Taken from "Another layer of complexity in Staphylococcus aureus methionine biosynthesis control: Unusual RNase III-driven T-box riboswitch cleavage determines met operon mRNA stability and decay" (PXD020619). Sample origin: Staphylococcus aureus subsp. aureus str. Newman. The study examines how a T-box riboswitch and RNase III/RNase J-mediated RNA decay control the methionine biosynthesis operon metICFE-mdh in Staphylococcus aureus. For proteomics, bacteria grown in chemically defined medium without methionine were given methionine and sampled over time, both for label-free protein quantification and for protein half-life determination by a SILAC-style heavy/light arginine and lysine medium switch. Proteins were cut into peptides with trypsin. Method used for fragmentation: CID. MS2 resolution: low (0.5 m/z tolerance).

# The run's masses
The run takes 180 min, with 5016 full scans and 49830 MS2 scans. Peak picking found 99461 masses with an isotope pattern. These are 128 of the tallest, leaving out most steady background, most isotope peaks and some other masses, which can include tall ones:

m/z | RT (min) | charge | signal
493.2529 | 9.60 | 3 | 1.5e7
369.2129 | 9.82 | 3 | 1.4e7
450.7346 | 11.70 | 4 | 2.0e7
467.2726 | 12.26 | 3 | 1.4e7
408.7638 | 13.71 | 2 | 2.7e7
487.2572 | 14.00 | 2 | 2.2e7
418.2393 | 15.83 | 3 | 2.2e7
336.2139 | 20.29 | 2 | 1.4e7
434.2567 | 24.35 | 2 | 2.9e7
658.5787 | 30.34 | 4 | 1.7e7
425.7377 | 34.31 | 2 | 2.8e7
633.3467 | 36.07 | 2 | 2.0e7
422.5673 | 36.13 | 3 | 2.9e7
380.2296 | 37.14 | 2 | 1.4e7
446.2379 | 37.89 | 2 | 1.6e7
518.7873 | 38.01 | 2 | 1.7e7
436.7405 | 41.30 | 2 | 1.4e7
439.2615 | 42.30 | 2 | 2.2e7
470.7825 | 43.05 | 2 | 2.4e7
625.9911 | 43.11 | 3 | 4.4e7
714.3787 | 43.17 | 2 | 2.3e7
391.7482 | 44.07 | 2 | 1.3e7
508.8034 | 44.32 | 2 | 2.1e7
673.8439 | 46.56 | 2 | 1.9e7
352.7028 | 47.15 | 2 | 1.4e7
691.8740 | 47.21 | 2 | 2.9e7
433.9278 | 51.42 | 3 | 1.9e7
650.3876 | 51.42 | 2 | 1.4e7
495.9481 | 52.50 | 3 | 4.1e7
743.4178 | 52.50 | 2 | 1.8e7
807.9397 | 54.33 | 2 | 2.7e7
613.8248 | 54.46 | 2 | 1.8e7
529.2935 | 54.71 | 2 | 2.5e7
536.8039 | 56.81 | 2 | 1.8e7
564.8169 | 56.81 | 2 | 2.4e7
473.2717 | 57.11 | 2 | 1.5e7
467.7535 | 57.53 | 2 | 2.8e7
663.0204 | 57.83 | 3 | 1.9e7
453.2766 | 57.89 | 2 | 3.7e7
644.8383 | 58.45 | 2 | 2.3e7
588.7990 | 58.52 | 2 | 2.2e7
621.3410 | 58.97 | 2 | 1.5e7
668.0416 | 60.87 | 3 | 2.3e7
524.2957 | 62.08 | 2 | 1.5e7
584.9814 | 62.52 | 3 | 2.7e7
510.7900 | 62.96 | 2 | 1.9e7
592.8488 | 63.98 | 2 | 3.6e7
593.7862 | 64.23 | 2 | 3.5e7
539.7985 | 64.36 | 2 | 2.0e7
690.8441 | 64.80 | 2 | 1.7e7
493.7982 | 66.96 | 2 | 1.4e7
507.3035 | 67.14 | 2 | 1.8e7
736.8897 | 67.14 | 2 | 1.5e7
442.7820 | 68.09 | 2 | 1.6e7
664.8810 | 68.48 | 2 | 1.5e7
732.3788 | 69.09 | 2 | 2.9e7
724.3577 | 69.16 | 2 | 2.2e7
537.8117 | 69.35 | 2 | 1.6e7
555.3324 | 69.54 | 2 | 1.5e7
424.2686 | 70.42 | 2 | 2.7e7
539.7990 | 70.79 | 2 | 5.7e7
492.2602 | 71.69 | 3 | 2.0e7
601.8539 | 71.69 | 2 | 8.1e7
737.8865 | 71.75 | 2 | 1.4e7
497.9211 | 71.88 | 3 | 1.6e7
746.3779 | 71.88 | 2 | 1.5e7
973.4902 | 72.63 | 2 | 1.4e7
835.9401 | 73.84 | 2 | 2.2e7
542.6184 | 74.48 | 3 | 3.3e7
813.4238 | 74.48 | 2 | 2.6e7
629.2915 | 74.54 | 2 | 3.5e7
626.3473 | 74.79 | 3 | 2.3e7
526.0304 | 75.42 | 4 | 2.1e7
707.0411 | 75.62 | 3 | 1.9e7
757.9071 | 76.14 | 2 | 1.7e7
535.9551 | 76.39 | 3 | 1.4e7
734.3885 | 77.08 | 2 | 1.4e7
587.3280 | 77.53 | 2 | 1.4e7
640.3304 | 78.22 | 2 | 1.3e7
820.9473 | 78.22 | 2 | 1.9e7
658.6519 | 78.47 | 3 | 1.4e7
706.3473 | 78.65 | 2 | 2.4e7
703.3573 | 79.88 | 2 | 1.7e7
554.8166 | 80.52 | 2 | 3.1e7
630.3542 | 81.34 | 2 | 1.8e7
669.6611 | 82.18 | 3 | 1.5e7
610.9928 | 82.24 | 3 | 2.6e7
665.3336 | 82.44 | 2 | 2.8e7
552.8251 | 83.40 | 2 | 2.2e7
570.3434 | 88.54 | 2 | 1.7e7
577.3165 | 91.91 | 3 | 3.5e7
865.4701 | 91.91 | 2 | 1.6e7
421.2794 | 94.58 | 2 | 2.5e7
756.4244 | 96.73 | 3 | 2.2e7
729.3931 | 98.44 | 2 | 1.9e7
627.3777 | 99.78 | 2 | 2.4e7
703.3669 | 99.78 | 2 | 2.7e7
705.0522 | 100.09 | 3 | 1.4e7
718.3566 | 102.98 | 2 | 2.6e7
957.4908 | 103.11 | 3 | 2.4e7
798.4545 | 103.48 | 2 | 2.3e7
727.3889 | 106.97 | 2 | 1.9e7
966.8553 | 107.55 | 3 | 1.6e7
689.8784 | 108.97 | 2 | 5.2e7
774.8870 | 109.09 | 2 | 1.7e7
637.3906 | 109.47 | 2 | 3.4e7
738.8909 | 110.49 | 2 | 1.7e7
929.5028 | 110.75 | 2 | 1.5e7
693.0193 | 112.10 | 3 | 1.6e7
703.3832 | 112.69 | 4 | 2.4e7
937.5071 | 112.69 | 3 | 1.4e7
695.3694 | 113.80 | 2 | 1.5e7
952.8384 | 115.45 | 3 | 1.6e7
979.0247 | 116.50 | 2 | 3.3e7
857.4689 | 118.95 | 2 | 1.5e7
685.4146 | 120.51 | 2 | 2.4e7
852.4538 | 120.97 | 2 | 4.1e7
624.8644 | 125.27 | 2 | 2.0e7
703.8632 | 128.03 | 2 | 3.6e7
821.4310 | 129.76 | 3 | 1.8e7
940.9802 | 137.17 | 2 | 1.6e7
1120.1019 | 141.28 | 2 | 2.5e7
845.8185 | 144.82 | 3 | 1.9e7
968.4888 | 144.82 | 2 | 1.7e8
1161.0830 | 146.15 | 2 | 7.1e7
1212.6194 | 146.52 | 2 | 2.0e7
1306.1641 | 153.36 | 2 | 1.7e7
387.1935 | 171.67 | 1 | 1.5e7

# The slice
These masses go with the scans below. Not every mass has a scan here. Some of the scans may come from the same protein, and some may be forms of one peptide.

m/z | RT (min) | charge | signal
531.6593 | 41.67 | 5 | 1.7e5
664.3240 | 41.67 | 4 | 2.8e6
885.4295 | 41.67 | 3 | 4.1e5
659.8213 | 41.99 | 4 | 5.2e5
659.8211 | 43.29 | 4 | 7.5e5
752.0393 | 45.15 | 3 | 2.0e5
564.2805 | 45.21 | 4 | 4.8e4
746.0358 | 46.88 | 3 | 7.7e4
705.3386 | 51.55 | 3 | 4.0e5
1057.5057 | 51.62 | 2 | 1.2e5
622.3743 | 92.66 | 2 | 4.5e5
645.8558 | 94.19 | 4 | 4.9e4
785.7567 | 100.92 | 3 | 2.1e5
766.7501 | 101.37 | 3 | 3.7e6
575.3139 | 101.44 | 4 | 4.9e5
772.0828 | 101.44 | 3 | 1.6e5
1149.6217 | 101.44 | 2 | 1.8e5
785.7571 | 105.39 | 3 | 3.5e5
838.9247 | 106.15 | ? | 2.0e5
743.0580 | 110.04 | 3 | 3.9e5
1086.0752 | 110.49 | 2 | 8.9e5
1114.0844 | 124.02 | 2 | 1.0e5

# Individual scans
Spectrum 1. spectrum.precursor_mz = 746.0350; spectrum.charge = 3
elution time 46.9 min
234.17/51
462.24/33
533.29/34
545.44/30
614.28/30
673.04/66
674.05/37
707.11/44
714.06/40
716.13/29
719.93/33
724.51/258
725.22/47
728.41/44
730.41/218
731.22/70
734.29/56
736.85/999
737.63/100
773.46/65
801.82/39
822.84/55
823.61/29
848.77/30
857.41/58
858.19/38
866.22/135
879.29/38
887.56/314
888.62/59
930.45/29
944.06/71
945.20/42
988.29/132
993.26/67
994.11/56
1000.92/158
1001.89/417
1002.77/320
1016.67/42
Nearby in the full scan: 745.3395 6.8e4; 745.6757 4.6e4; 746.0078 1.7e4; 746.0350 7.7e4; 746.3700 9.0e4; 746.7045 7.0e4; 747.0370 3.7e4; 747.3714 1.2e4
What it could be:
1. M[Oxidation]T[Dehydrated]FKQEENTIEVVRPSDSK (low, 45%)
2. M[Oxidation]TFKQEE[Dehydrated]NTIEVVRPSDSK (very low, 20%)
3. M[Oxidation]TFKQE[Dehydrated]ENTIEVVRPSDSK (very low, 10%)
4. M[Oxidation]TFKQEENT[Dehydrated]IEVVRPSDSK (very low, 5%)
Positional isomers that this scan does not fully resolve.
Source protein: Large ribosomal subunit protein uL6 (rplF, A6QJ77)
Peak assignments (top candidate): y2 = 234.17, y5 = 533.29, y8 = 887.56, y9 = 1016.67, y12²⁺ = 673.04, y15²⁺ = 866.22, b17²⁺ = 1001.89, b8-H2O = 988.29, y8 iso1 = 888.62

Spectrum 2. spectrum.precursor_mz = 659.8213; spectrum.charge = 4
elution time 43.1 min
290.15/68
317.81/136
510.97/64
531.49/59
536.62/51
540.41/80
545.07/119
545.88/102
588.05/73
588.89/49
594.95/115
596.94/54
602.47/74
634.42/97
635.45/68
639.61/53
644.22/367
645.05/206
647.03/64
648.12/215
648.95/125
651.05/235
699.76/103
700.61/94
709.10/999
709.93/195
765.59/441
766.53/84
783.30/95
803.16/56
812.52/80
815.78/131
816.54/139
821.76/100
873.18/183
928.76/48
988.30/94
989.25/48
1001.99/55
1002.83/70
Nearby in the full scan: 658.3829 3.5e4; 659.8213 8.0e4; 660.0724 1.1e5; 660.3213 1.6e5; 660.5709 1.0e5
What it could be:
1. M[Oxidation]T[Dehydrated]FKQEENTIEVVRPSDSKEDR (very low, 35%)
2. M[Oxidation]TFKQEE[Dehydrated]NTIEVVRPSDSKEDR (very low, 35%)
3. M[Oxidation]TFKQE[Dehydrated]ENTIEVVRPSDSKEDR (very low, 20%)
Positional isomers that this scan does not fully resolve.
Source protein: Large ribosomal subunit protein uL6 (rplF, A6QJ77)
Peak assignments (top candidate): y2 = 290.15, y10²⁺ = 594.95, y11²⁺ = 644.22, y12²⁺ = 709.10, y13²⁺ = 765.59, y15²⁺ = 873.18, b20³⁺ = 783.30, b21³⁺ = 821.76, b8-H2O = 988.30, b5²⁺ or y5²⁺ = 317.81, y5 or b5 = 634.42, b8-H2O iso1 = 989.25

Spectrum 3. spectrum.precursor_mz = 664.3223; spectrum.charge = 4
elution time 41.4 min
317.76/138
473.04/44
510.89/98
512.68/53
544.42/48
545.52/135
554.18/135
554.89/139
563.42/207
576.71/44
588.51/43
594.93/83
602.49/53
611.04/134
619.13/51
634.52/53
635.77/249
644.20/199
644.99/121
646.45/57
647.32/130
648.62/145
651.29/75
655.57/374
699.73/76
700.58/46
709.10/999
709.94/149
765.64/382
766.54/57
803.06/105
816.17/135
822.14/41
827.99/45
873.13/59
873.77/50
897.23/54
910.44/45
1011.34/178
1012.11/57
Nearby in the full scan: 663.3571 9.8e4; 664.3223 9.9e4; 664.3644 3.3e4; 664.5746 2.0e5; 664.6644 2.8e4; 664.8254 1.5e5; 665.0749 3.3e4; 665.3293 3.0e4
What it could be:
1. M[Oxidation]TFKQEENTIEVVRPSDSKEDR (fairly high, 90%)
Source protein: Large ribosomal subunit protein uL6 (rplF, A6QJ77)
Peak assignments: y9²⁺ = 545.52, y10²⁺ = 594.93, y11²⁺ = 644.20, y12²⁺ = 709.10, y12³⁺ = 473.04, y13²⁺ = 765.64, y13³⁺ = 510.89, y14²⁺ = 816.17, y14³⁺ = 544.42, y15²⁺ = 873.13, y20³⁺ = 803.06, b7 = 910.44, b8²⁺ = 512.68, b9²⁺ = 563.42, b17²⁺ = 1011.34, y5²⁺ or b5-H2O²⁺ = 317.76

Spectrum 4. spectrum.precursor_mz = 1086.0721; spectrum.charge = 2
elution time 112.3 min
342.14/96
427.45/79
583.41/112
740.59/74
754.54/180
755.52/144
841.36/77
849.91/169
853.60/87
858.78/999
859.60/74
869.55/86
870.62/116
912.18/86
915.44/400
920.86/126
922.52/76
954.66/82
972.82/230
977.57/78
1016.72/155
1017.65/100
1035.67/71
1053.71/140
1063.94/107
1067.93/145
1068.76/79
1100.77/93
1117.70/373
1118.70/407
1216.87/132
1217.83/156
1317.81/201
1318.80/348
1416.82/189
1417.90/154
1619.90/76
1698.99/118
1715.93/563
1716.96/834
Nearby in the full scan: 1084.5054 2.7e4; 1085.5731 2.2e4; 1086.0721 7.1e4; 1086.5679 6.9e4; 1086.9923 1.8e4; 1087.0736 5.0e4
What it could be:
1. IIDIPSDVTVTFDGN[Deamidated]HVTVK (fairly high, 85%)
Source protein: Large ribosomal subunit protein uL6 (rplF, A6QJ77)
Peak assignments: y5 = 583.41, y7 = 755.52, y8 = 870.62, y9 = 1017.65, y10 = 1118.70, y11 = 1217.83, y12 = 1318.80, y13 = 1417.90, y15 = 1619.90, y16 = 1716.96, y16²⁺ = 858.78, y17²⁺ = 915.44, b3 = 342.14, b7 = 754.54, b8 = 853.60, b9 = 954.66, b10 = 1053.71, b13 = 1416.82, y16-H2O = 1698.99, b10-H2O = 1035.67, a4 = 427.45

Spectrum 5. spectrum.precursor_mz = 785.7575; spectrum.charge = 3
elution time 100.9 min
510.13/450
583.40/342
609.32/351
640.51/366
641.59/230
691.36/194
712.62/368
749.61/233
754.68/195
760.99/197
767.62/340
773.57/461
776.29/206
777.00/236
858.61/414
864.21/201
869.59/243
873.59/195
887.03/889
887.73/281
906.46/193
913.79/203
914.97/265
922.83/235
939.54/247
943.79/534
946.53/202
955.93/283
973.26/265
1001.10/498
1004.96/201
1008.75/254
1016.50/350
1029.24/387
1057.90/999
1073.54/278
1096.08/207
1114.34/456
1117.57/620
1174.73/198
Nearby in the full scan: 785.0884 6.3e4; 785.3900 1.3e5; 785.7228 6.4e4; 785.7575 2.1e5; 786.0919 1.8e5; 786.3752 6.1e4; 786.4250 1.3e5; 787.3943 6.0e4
What it could be:
1. KIID[Carbamidomethyl]IPSDVTVTFDGNHVTVK (low, 40%)
2. [Carbamidomethyl]-KIIDIPSDVTVTFDGNHVTVK (very low, 20%)
3. K[Carbamidomethyl]IIDIPSDVTVTFDGNHVTVK (very low, 5%)
Positional isomers that this scan does not fully resolve.
Source protein: Large ribosomal subunit protein uL6 (rplF, A6QJ77), if the peptide is right
Peak assignments (top candidate): y5 = 583.40, y8 = 869.59, y9 = 1016.50, y10 = 1117.57, y11²⁺ = 609.32, y16²⁺ = 858.61, y17²⁺ = 914.97, y18²⁺ = 1001.10, y19²⁺ = 1057.90, y20²⁺ = 1114.34, b5 = 640.51, b8 = 939.54, b16²⁺ = 887.03, b17²⁺ = 955.93, b18²⁺ = 1004.96, b17-H2O²⁺ = 946.53, b20-H2O²⁺ = 1096.08

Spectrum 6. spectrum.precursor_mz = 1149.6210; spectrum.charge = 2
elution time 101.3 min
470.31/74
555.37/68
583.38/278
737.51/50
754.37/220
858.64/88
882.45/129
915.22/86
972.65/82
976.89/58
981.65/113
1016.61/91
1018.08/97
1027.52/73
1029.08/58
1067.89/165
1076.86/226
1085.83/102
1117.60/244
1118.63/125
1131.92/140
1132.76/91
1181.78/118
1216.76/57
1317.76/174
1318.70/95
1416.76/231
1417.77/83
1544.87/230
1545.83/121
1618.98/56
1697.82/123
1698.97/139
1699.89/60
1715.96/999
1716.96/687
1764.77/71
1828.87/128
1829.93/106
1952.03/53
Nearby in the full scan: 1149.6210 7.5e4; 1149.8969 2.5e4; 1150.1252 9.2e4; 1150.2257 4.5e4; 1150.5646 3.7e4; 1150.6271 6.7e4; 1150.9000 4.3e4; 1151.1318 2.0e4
What it could be:
1. KIIDIPSDVTVTFDGNHVTVK (high, 99%)
Source protein: Large ribosomal subunit protein uL6 (rplF, A6QJ77)
Peak assignments: y7 = 754.37, y9 = 1016.61, y10 = 1117.60, y11 = 1216.76, y12 = 1317.76, y13 = 1416.76, y15 = 1618.98, y17 = 1828.87, y17²⁺ = 915.22, y18²⁺ = 972.65, y19²⁺ = 1029.08, y20²⁺ = 1085.83, b4 = 470.31, b8 = 882.45, b9 = 981.65, b11 = 1181.78, b14 = 1544.87, b18 = 1952.03, y7-NH3 = 737.51, b19-H2O²⁺ = 1018.08, a5 = 555.37, y5 or b5 = 583.38, y16²⁺ or b16²⁺ = 858.64, b20²⁺ or y20-H2O²⁺ = 1076.86, b16-H2O or y16-H2O = 1697.82, b16-NH3 or y16-NH3 = 1698.97, y16 or b16 = 1715.96, y10 iso1 = 1118.63, y12 iso1 = 1318.70, y13 iso1 = 1417.77, b14 iso1 = 1545.83, y17 iso1 = 1829.93

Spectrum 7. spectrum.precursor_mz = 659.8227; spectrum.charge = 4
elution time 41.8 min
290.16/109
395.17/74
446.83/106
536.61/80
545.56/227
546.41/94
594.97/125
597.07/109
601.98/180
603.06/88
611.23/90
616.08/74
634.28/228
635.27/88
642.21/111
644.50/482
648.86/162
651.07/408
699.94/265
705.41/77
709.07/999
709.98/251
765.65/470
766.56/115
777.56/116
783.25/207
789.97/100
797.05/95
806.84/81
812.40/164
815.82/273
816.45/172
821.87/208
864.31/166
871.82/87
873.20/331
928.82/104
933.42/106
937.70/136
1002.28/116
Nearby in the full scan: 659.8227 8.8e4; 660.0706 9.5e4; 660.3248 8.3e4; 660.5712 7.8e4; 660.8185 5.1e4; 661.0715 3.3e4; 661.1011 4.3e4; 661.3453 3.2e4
What it could be: not identified

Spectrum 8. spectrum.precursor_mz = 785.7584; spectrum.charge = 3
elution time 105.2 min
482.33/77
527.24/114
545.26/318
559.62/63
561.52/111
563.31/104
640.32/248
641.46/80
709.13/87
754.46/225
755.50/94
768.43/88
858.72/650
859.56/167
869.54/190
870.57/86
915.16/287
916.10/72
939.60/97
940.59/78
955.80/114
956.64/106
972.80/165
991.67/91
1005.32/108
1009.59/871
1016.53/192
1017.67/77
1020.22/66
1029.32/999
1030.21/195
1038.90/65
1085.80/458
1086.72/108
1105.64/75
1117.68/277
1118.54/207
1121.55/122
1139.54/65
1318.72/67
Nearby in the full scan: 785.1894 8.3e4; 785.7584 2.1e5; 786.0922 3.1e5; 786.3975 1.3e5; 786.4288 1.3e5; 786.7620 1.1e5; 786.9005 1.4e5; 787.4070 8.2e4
Relative to scan 6, the neutral mass is about 57.03 Da heavier. The peaks in common include that scan's y7, y9, y10, y17²⁺, y18²⁺, y19²⁺ and y20²⁺. Shifted by that mass: scan 6's b4 to 527.24, b8 to 939.60.
What it could be:
1. [Carbamidomethyl]-KIIDIPSDVTVTFDGNHVTVK (low, 50%)
2. K[Carbamidomethyl]IIDIPSDVTVTFDGNHVTVK (very low, 35%)
Positional isomers that this scan does not fully resolve.
Source protein: Large ribosomal subunit protein uL6 (rplF, A6QJ77)
Peak assignments (top candidate): y7 = 754.46, y8 = 869.54, y9 = 1016.53, y10 = 1117.68, y10²⁺ = 559.62, y13²⁺ = 709.13, y16²⁺ = 858.72, y17²⁺ = 915.16, y18²⁺ = 972.80, y19²⁺ = 1029.32, y20²⁺ = 1085.80, b4 = 527.24, b5 = 640.32, b8 = 939.60, b10 = 1139.54, b17²⁺ = 955.80, b18²⁺ = 1005.32, y19-H2O²⁺ = 1020.22, b10-H2O²⁺ = 561.52, b5 iso1 = 641.46, y7 iso1 = 755.50, y8 iso1 = 870.57, y9 iso1 = 1017.67, y10 iso1 = 1118.54

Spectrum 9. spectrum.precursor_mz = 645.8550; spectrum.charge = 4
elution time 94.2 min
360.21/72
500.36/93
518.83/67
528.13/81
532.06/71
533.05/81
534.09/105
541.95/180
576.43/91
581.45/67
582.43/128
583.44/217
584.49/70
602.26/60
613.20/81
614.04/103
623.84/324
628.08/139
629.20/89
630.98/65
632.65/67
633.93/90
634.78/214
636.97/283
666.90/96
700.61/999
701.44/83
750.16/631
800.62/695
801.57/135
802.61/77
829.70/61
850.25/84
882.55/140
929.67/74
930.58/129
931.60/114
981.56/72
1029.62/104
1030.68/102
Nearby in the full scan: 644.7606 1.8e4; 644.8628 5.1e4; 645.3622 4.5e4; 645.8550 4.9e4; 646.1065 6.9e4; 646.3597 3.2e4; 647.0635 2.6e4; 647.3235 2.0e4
What it could be:
1. KIIDIPSDVTVTFDGNHVTVKGPK (fairly high, 90%)
Source protein: Large ribosomal subunit protein uL6 (rplF, A6QJ77)
Peak assignments: y10²⁺ = 518.83, y11²⁺ = 576.43, y13²⁺ = 700.61, y14²⁺ = 750.16, y15²⁺ = 800.62, y15³⁺ = 534.09, y16²⁺ = 850.25, y19³⁺ = 666.90, b5 = 583.44, b8 = 882.55, b9 = 981.56, b10²⁺ = 541.95, b5 iso1 = 584.49

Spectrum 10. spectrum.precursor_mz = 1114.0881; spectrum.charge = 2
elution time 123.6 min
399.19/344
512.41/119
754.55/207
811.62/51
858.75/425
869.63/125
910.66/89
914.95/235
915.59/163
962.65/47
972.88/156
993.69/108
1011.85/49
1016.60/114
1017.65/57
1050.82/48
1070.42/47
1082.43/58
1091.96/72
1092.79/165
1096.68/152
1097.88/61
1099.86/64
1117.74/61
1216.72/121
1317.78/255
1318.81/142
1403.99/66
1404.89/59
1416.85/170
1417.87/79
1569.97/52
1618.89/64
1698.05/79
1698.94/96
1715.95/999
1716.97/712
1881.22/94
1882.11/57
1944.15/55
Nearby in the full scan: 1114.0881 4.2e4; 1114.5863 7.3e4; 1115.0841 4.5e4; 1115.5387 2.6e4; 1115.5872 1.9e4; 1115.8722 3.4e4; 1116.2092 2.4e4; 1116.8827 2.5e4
Against scan 6, the neutral mass is about 71.07 Da lighter. Recurring here: scan 6's y9, y10, y11, y12, y13, y15, y17²⁺ and y18²⁺. Moved by the same mass: scan 6's b4 to 399.19 (b3 here), b8 to 811.62 (b7 here), b9 to 910.66 (b8 here), b18 to 1881.22 (b17 here).
What it could be:
1. [Carbamidomethyl]-IIDIPSDVTVTFDGNHVTVK (medium, 70%)
Source protein: Large ribosomal subunit protein uL6 (rplF, A6QJ77), if the peptide is right
Peak assignments: y7 = 754.55, y8 = 869.63, y9 = 1016.60, y10 = 1117.74, y11 = 1216.72, y12 = 1317.78, y13 = 1416.85, y15 = 1618.89, y16 = 1715.95, y16²⁺ = 858.75, y17²⁺ = 914.95, y18 = 1944.15, y18²⁺ = 972.88, b3 = 399.19, b4 = 512.41, b7 = 811.62, b8 = 910.66, b17 = 1881.22, y16-H2O = 1698.05, y16-NH3 = 1698.94, b9-H2O = 993.69, b10-H2O = 1092.79, y9 iso1 = 1017.65, y12 iso1 = 1318.81, y13 iso1 = 1417.87, y16 iso1 = 1716.97, b17 iso1 = 1882.11

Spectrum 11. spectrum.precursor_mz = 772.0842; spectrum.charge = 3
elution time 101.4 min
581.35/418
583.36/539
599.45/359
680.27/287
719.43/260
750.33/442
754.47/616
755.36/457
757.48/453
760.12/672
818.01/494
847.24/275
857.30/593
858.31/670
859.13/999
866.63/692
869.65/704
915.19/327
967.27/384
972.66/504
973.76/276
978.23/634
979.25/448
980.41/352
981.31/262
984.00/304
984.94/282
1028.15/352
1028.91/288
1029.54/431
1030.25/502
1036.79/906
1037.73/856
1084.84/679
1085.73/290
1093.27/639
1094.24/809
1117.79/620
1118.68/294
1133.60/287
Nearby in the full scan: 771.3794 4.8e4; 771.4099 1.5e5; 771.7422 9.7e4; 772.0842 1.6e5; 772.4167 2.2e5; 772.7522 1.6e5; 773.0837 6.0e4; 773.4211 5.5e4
What it could be: unknown

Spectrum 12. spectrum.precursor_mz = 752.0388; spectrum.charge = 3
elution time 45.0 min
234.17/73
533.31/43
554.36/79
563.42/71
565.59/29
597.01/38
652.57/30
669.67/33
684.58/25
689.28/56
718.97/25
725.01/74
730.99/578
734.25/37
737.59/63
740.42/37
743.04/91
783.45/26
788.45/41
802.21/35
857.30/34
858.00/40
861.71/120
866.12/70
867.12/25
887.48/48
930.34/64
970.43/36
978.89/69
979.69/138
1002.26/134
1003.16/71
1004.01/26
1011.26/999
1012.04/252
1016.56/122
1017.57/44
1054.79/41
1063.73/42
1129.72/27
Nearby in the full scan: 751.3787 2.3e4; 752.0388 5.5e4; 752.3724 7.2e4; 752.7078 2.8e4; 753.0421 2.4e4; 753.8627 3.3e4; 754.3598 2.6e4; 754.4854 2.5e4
What it could be:
1. M[Oxidation]TFKQEENTIEVVRPSDSK (high, 99%)
Source protein: Large ribosomal subunit protein uL6 (rplF, A6QJ77)
Peak assignments: y2 = 234.17, y5 = 533.31, y6 = 689.28, y7 = 788.45, y8 = 887.48, y9 = 1016.56, y10 = 1129.72, y13²⁺ = 737.59, y15²⁺ = 866.12, b9²⁺ = 563.42, b13²⁺ = 783.45, b14²⁺ = 861.71, b17²⁺ = 1011.26, b9-H2O²⁺ = 554.36, b17-H2O²⁺ = 1002.26, y9 iso1 = 1017.57

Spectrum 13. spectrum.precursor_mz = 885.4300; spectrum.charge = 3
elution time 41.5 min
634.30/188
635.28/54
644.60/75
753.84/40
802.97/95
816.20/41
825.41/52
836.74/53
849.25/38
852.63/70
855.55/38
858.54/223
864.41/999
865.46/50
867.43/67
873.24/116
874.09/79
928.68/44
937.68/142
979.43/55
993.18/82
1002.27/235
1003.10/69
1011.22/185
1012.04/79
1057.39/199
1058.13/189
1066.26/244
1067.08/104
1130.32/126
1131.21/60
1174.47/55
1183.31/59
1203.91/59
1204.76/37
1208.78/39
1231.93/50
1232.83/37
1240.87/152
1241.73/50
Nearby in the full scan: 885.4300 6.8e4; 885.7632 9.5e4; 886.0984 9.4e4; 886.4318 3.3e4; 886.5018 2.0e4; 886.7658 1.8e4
Same neutral mass as scan 3, at another charge and at about the same time. Recurring here: that scan's b17²⁺, y11²⁺, y14²⁺, y15²⁺ and y20³⁺.
What it could be:
1. M[Oxidation]TFKQEENTIEVVRPSDSKEDR (high, 99%)
Source protein: Large ribosomal subunit protein uL6 (rplF, A6QJ77)
Peak assignments: y5 = 634.30, y11²⁺ = 644.60, y14²⁺ = 816.20, y15²⁺ = 873.24, y16²⁺ = 937.68, y18²⁺ = 1066.26, y19²⁺ = 1130.32, y20³⁺ = 802.97, b17²⁺ = 1011.22, b20²⁺ = 1183.31, b21²⁺ = 1240.87, y17-H2O²⁺ = 993.18, y15-H2O²⁺ or y15-NH3²⁺ = 864.41, y17²⁺ or b17-H2O²⁺ = 1002.27

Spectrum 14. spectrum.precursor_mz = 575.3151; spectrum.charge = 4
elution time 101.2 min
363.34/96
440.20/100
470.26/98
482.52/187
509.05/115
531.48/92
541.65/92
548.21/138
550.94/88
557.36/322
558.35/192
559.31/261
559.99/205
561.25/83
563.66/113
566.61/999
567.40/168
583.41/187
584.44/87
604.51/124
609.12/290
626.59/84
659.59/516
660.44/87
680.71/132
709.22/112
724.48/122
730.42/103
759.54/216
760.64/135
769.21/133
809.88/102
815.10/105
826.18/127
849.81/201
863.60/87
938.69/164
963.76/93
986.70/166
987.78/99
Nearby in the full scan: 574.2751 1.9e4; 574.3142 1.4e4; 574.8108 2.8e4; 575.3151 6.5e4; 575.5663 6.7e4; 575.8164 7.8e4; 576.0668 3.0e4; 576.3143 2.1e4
Against scan 9, the neutral mass is about 282.16 Da lighter. Shifted by that mass, divided by the ion's charge: scan 9's y13²⁺ to 559.31 (y10²⁺ here), y14²⁺ to 609.12 (y11²⁺ here), y15²⁺ to 659.59 (y12²⁺ here), y15³⁺ to 440.20 (y12³⁺ here), y16²⁺ to 709.22 (y13²⁺ here).
What it could be:
1. KIIDIPSDVTVTFDGNHVTVK (fairly high, 90%)
Source protein: Large ribosomal subunit protein uL6 (rplF, A6QJ77)
Peak assignments: y9²⁺ = 509.05, y10²⁺ = 559.31, y11²⁺ = 609.12, y12²⁺ = 659.59, y12³⁺ = 440.20, y13²⁺ = 709.22, y15²⁺ = 809.88, b4 = 470.26, y5 or b5 = 583.41

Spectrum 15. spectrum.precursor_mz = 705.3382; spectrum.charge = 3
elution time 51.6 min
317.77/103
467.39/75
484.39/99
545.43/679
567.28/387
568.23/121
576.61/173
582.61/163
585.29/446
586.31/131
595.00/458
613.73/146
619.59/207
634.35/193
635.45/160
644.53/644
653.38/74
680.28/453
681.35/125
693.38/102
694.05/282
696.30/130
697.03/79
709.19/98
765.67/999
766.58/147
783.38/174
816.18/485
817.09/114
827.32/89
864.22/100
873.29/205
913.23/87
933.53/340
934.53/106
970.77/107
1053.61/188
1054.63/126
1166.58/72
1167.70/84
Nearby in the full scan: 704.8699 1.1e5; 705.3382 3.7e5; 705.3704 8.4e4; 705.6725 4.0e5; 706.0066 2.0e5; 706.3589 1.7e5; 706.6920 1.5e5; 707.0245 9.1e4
Compared with scan 3, the neutral mass is about 540.27 Da lighter. Shared peaks include scan 3's y9²⁺, y10²⁺, y11²⁺, y12²⁺, y13²⁺, y14²⁺ and y15²⁺.
What it could be:
1. [Gln->pyro-Glu]-QEENTIEVVRPSDSKEDR (high, 99%)
Source protein: Large ribosomal subunit protein uL6 (rplF, A6QJ77)
Peak assignments: y5 = 634.35, y5²⁺ = 317.77, y8 = 933.53, y9²⁺ = 545.43, y10²⁺ = 595.00, y11²⁺ = 644.53, y12²⁺ = 709.19, y13²⁺ = 765.67, y14²⁺ = 816.18, y15²⁺ = 873.29, b4 = 484.39, b5 = 585.29, b7 = 827.32, b16²⁺ = 913.23, b17²⁺ = 970.77, y15-H2O²⁺ = 864.22, b5-H2O = 567.28, b6-H2O = 680.28, y15³⁺ or b10-H2O²⁺ = 582.61, b5-H2O iso1 = 568.23, b5 iso1 = 586.31, y8 iso1 = 934.53

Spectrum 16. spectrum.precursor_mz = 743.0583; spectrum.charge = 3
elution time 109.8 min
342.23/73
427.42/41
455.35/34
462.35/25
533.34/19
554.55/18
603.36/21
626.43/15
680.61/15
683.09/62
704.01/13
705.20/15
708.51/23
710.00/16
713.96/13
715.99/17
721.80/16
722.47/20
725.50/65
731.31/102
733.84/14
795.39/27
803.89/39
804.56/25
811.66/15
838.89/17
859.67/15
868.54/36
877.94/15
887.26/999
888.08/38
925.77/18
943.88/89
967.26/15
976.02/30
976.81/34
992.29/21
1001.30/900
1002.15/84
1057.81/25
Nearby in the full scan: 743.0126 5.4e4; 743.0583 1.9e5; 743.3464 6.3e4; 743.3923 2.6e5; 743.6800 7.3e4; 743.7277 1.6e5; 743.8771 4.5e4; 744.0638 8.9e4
What it could be:
1. IIDIPSDVTVTFDGNH[Carbamidomethyl]VTVK (very low, 25%)
2. IIDIPSD[Carbamidomethyl]VTVTFDGNHVTVK (very low, 5%)
Positional isomers that this scan does not fully resolve.
Source protein: Large ribosomal subunit protein uL6 (rplF, A6QJ77), if the peptide is right
Peak assignments (top candidate): y16²⁺ = 887.26, y17²⁺ = 943.88, y18²⁺ = 1001.30, y19²⁺ = 1057.81, b3 = 342.23, b4 = 455.35

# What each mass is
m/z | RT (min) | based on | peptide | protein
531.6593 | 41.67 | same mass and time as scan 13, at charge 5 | M[Oxidation]TFKQEENTIEVVRPSDSKEDR | rplF
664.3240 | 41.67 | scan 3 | M[Oxidation]TFKQEENTIEVVRPSDSKEDR | rplF
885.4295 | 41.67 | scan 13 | M[Oxidation]TFKQEENTIEVVRPSDSKEDR | rplF
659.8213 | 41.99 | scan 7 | no label | -
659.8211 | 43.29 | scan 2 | M[Oxidation]T[Dehydrated]FKQEENTIEVVRPSDSKEDR (site uncertain) | rplF
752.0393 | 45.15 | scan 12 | M[Oxidation]TFKQEENTIEVVRPSDSK | rplF
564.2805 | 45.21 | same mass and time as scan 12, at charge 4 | M[Oxidation]TFKQEENTIEVVRPSDSK | rplF
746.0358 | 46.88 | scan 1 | M[Oxidation]T[Dehydrated]FKQEENTIEVVRPSDSK (site uncertain) | rplF
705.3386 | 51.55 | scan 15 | [Gln->pyro-Glu]-QEENTIEVVRPSDSKEDR | rplF
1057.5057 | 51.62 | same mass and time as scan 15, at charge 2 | [Gln->pyro-Glu]-QEENTIEVVRPSDSKEDR | rplF
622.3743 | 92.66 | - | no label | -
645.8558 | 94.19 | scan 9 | KIIDIPSDVTVTFDGNHVTVKGPK | rplF
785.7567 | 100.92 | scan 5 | KIID[Carbamidomethyl]IPSDVTVTFDGNHVTVK (only a guess) | rplF, if the peptide is right
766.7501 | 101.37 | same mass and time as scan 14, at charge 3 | KIIDIPSDVTVTFDGNHVTVK | rplF
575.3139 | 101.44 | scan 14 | KIIDIPSDVTVTFDGNHVTVK | rplF
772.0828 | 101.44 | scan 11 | no label | -
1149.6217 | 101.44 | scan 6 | KIIDIPSDVTVTFDGNHVTVK | rplF
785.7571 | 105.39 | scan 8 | [Carbamidomethyl]-KIIDIPSDVTVTFDGNHVTVK (site uncertain) | rplF
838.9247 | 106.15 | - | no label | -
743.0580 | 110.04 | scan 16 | IIDIPSDVTVTFDGNH[Carbamidomethyl]VTVK (only a guess) | rplF, if the peptide is right
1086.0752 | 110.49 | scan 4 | IIDIPSDVTVTFDGN[Deamidated]HVTVK | rplF
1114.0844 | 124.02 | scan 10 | [Carbamidomethyl]-IIDIPSDVTVTFDGNHVTVK (uncertain) | rplF, if the peptide is right

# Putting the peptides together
- Scans 1, 2, 3, 4, 6, 8, 9, 12, 13, 14 and 15: 6 peptides of Large ribosomal subunit protein uL6 (rplF, A6QJ77). These scans cover residues 7-30 and 41-62 of its 178 residues. Scans 5, 10 and 16 may belong here too.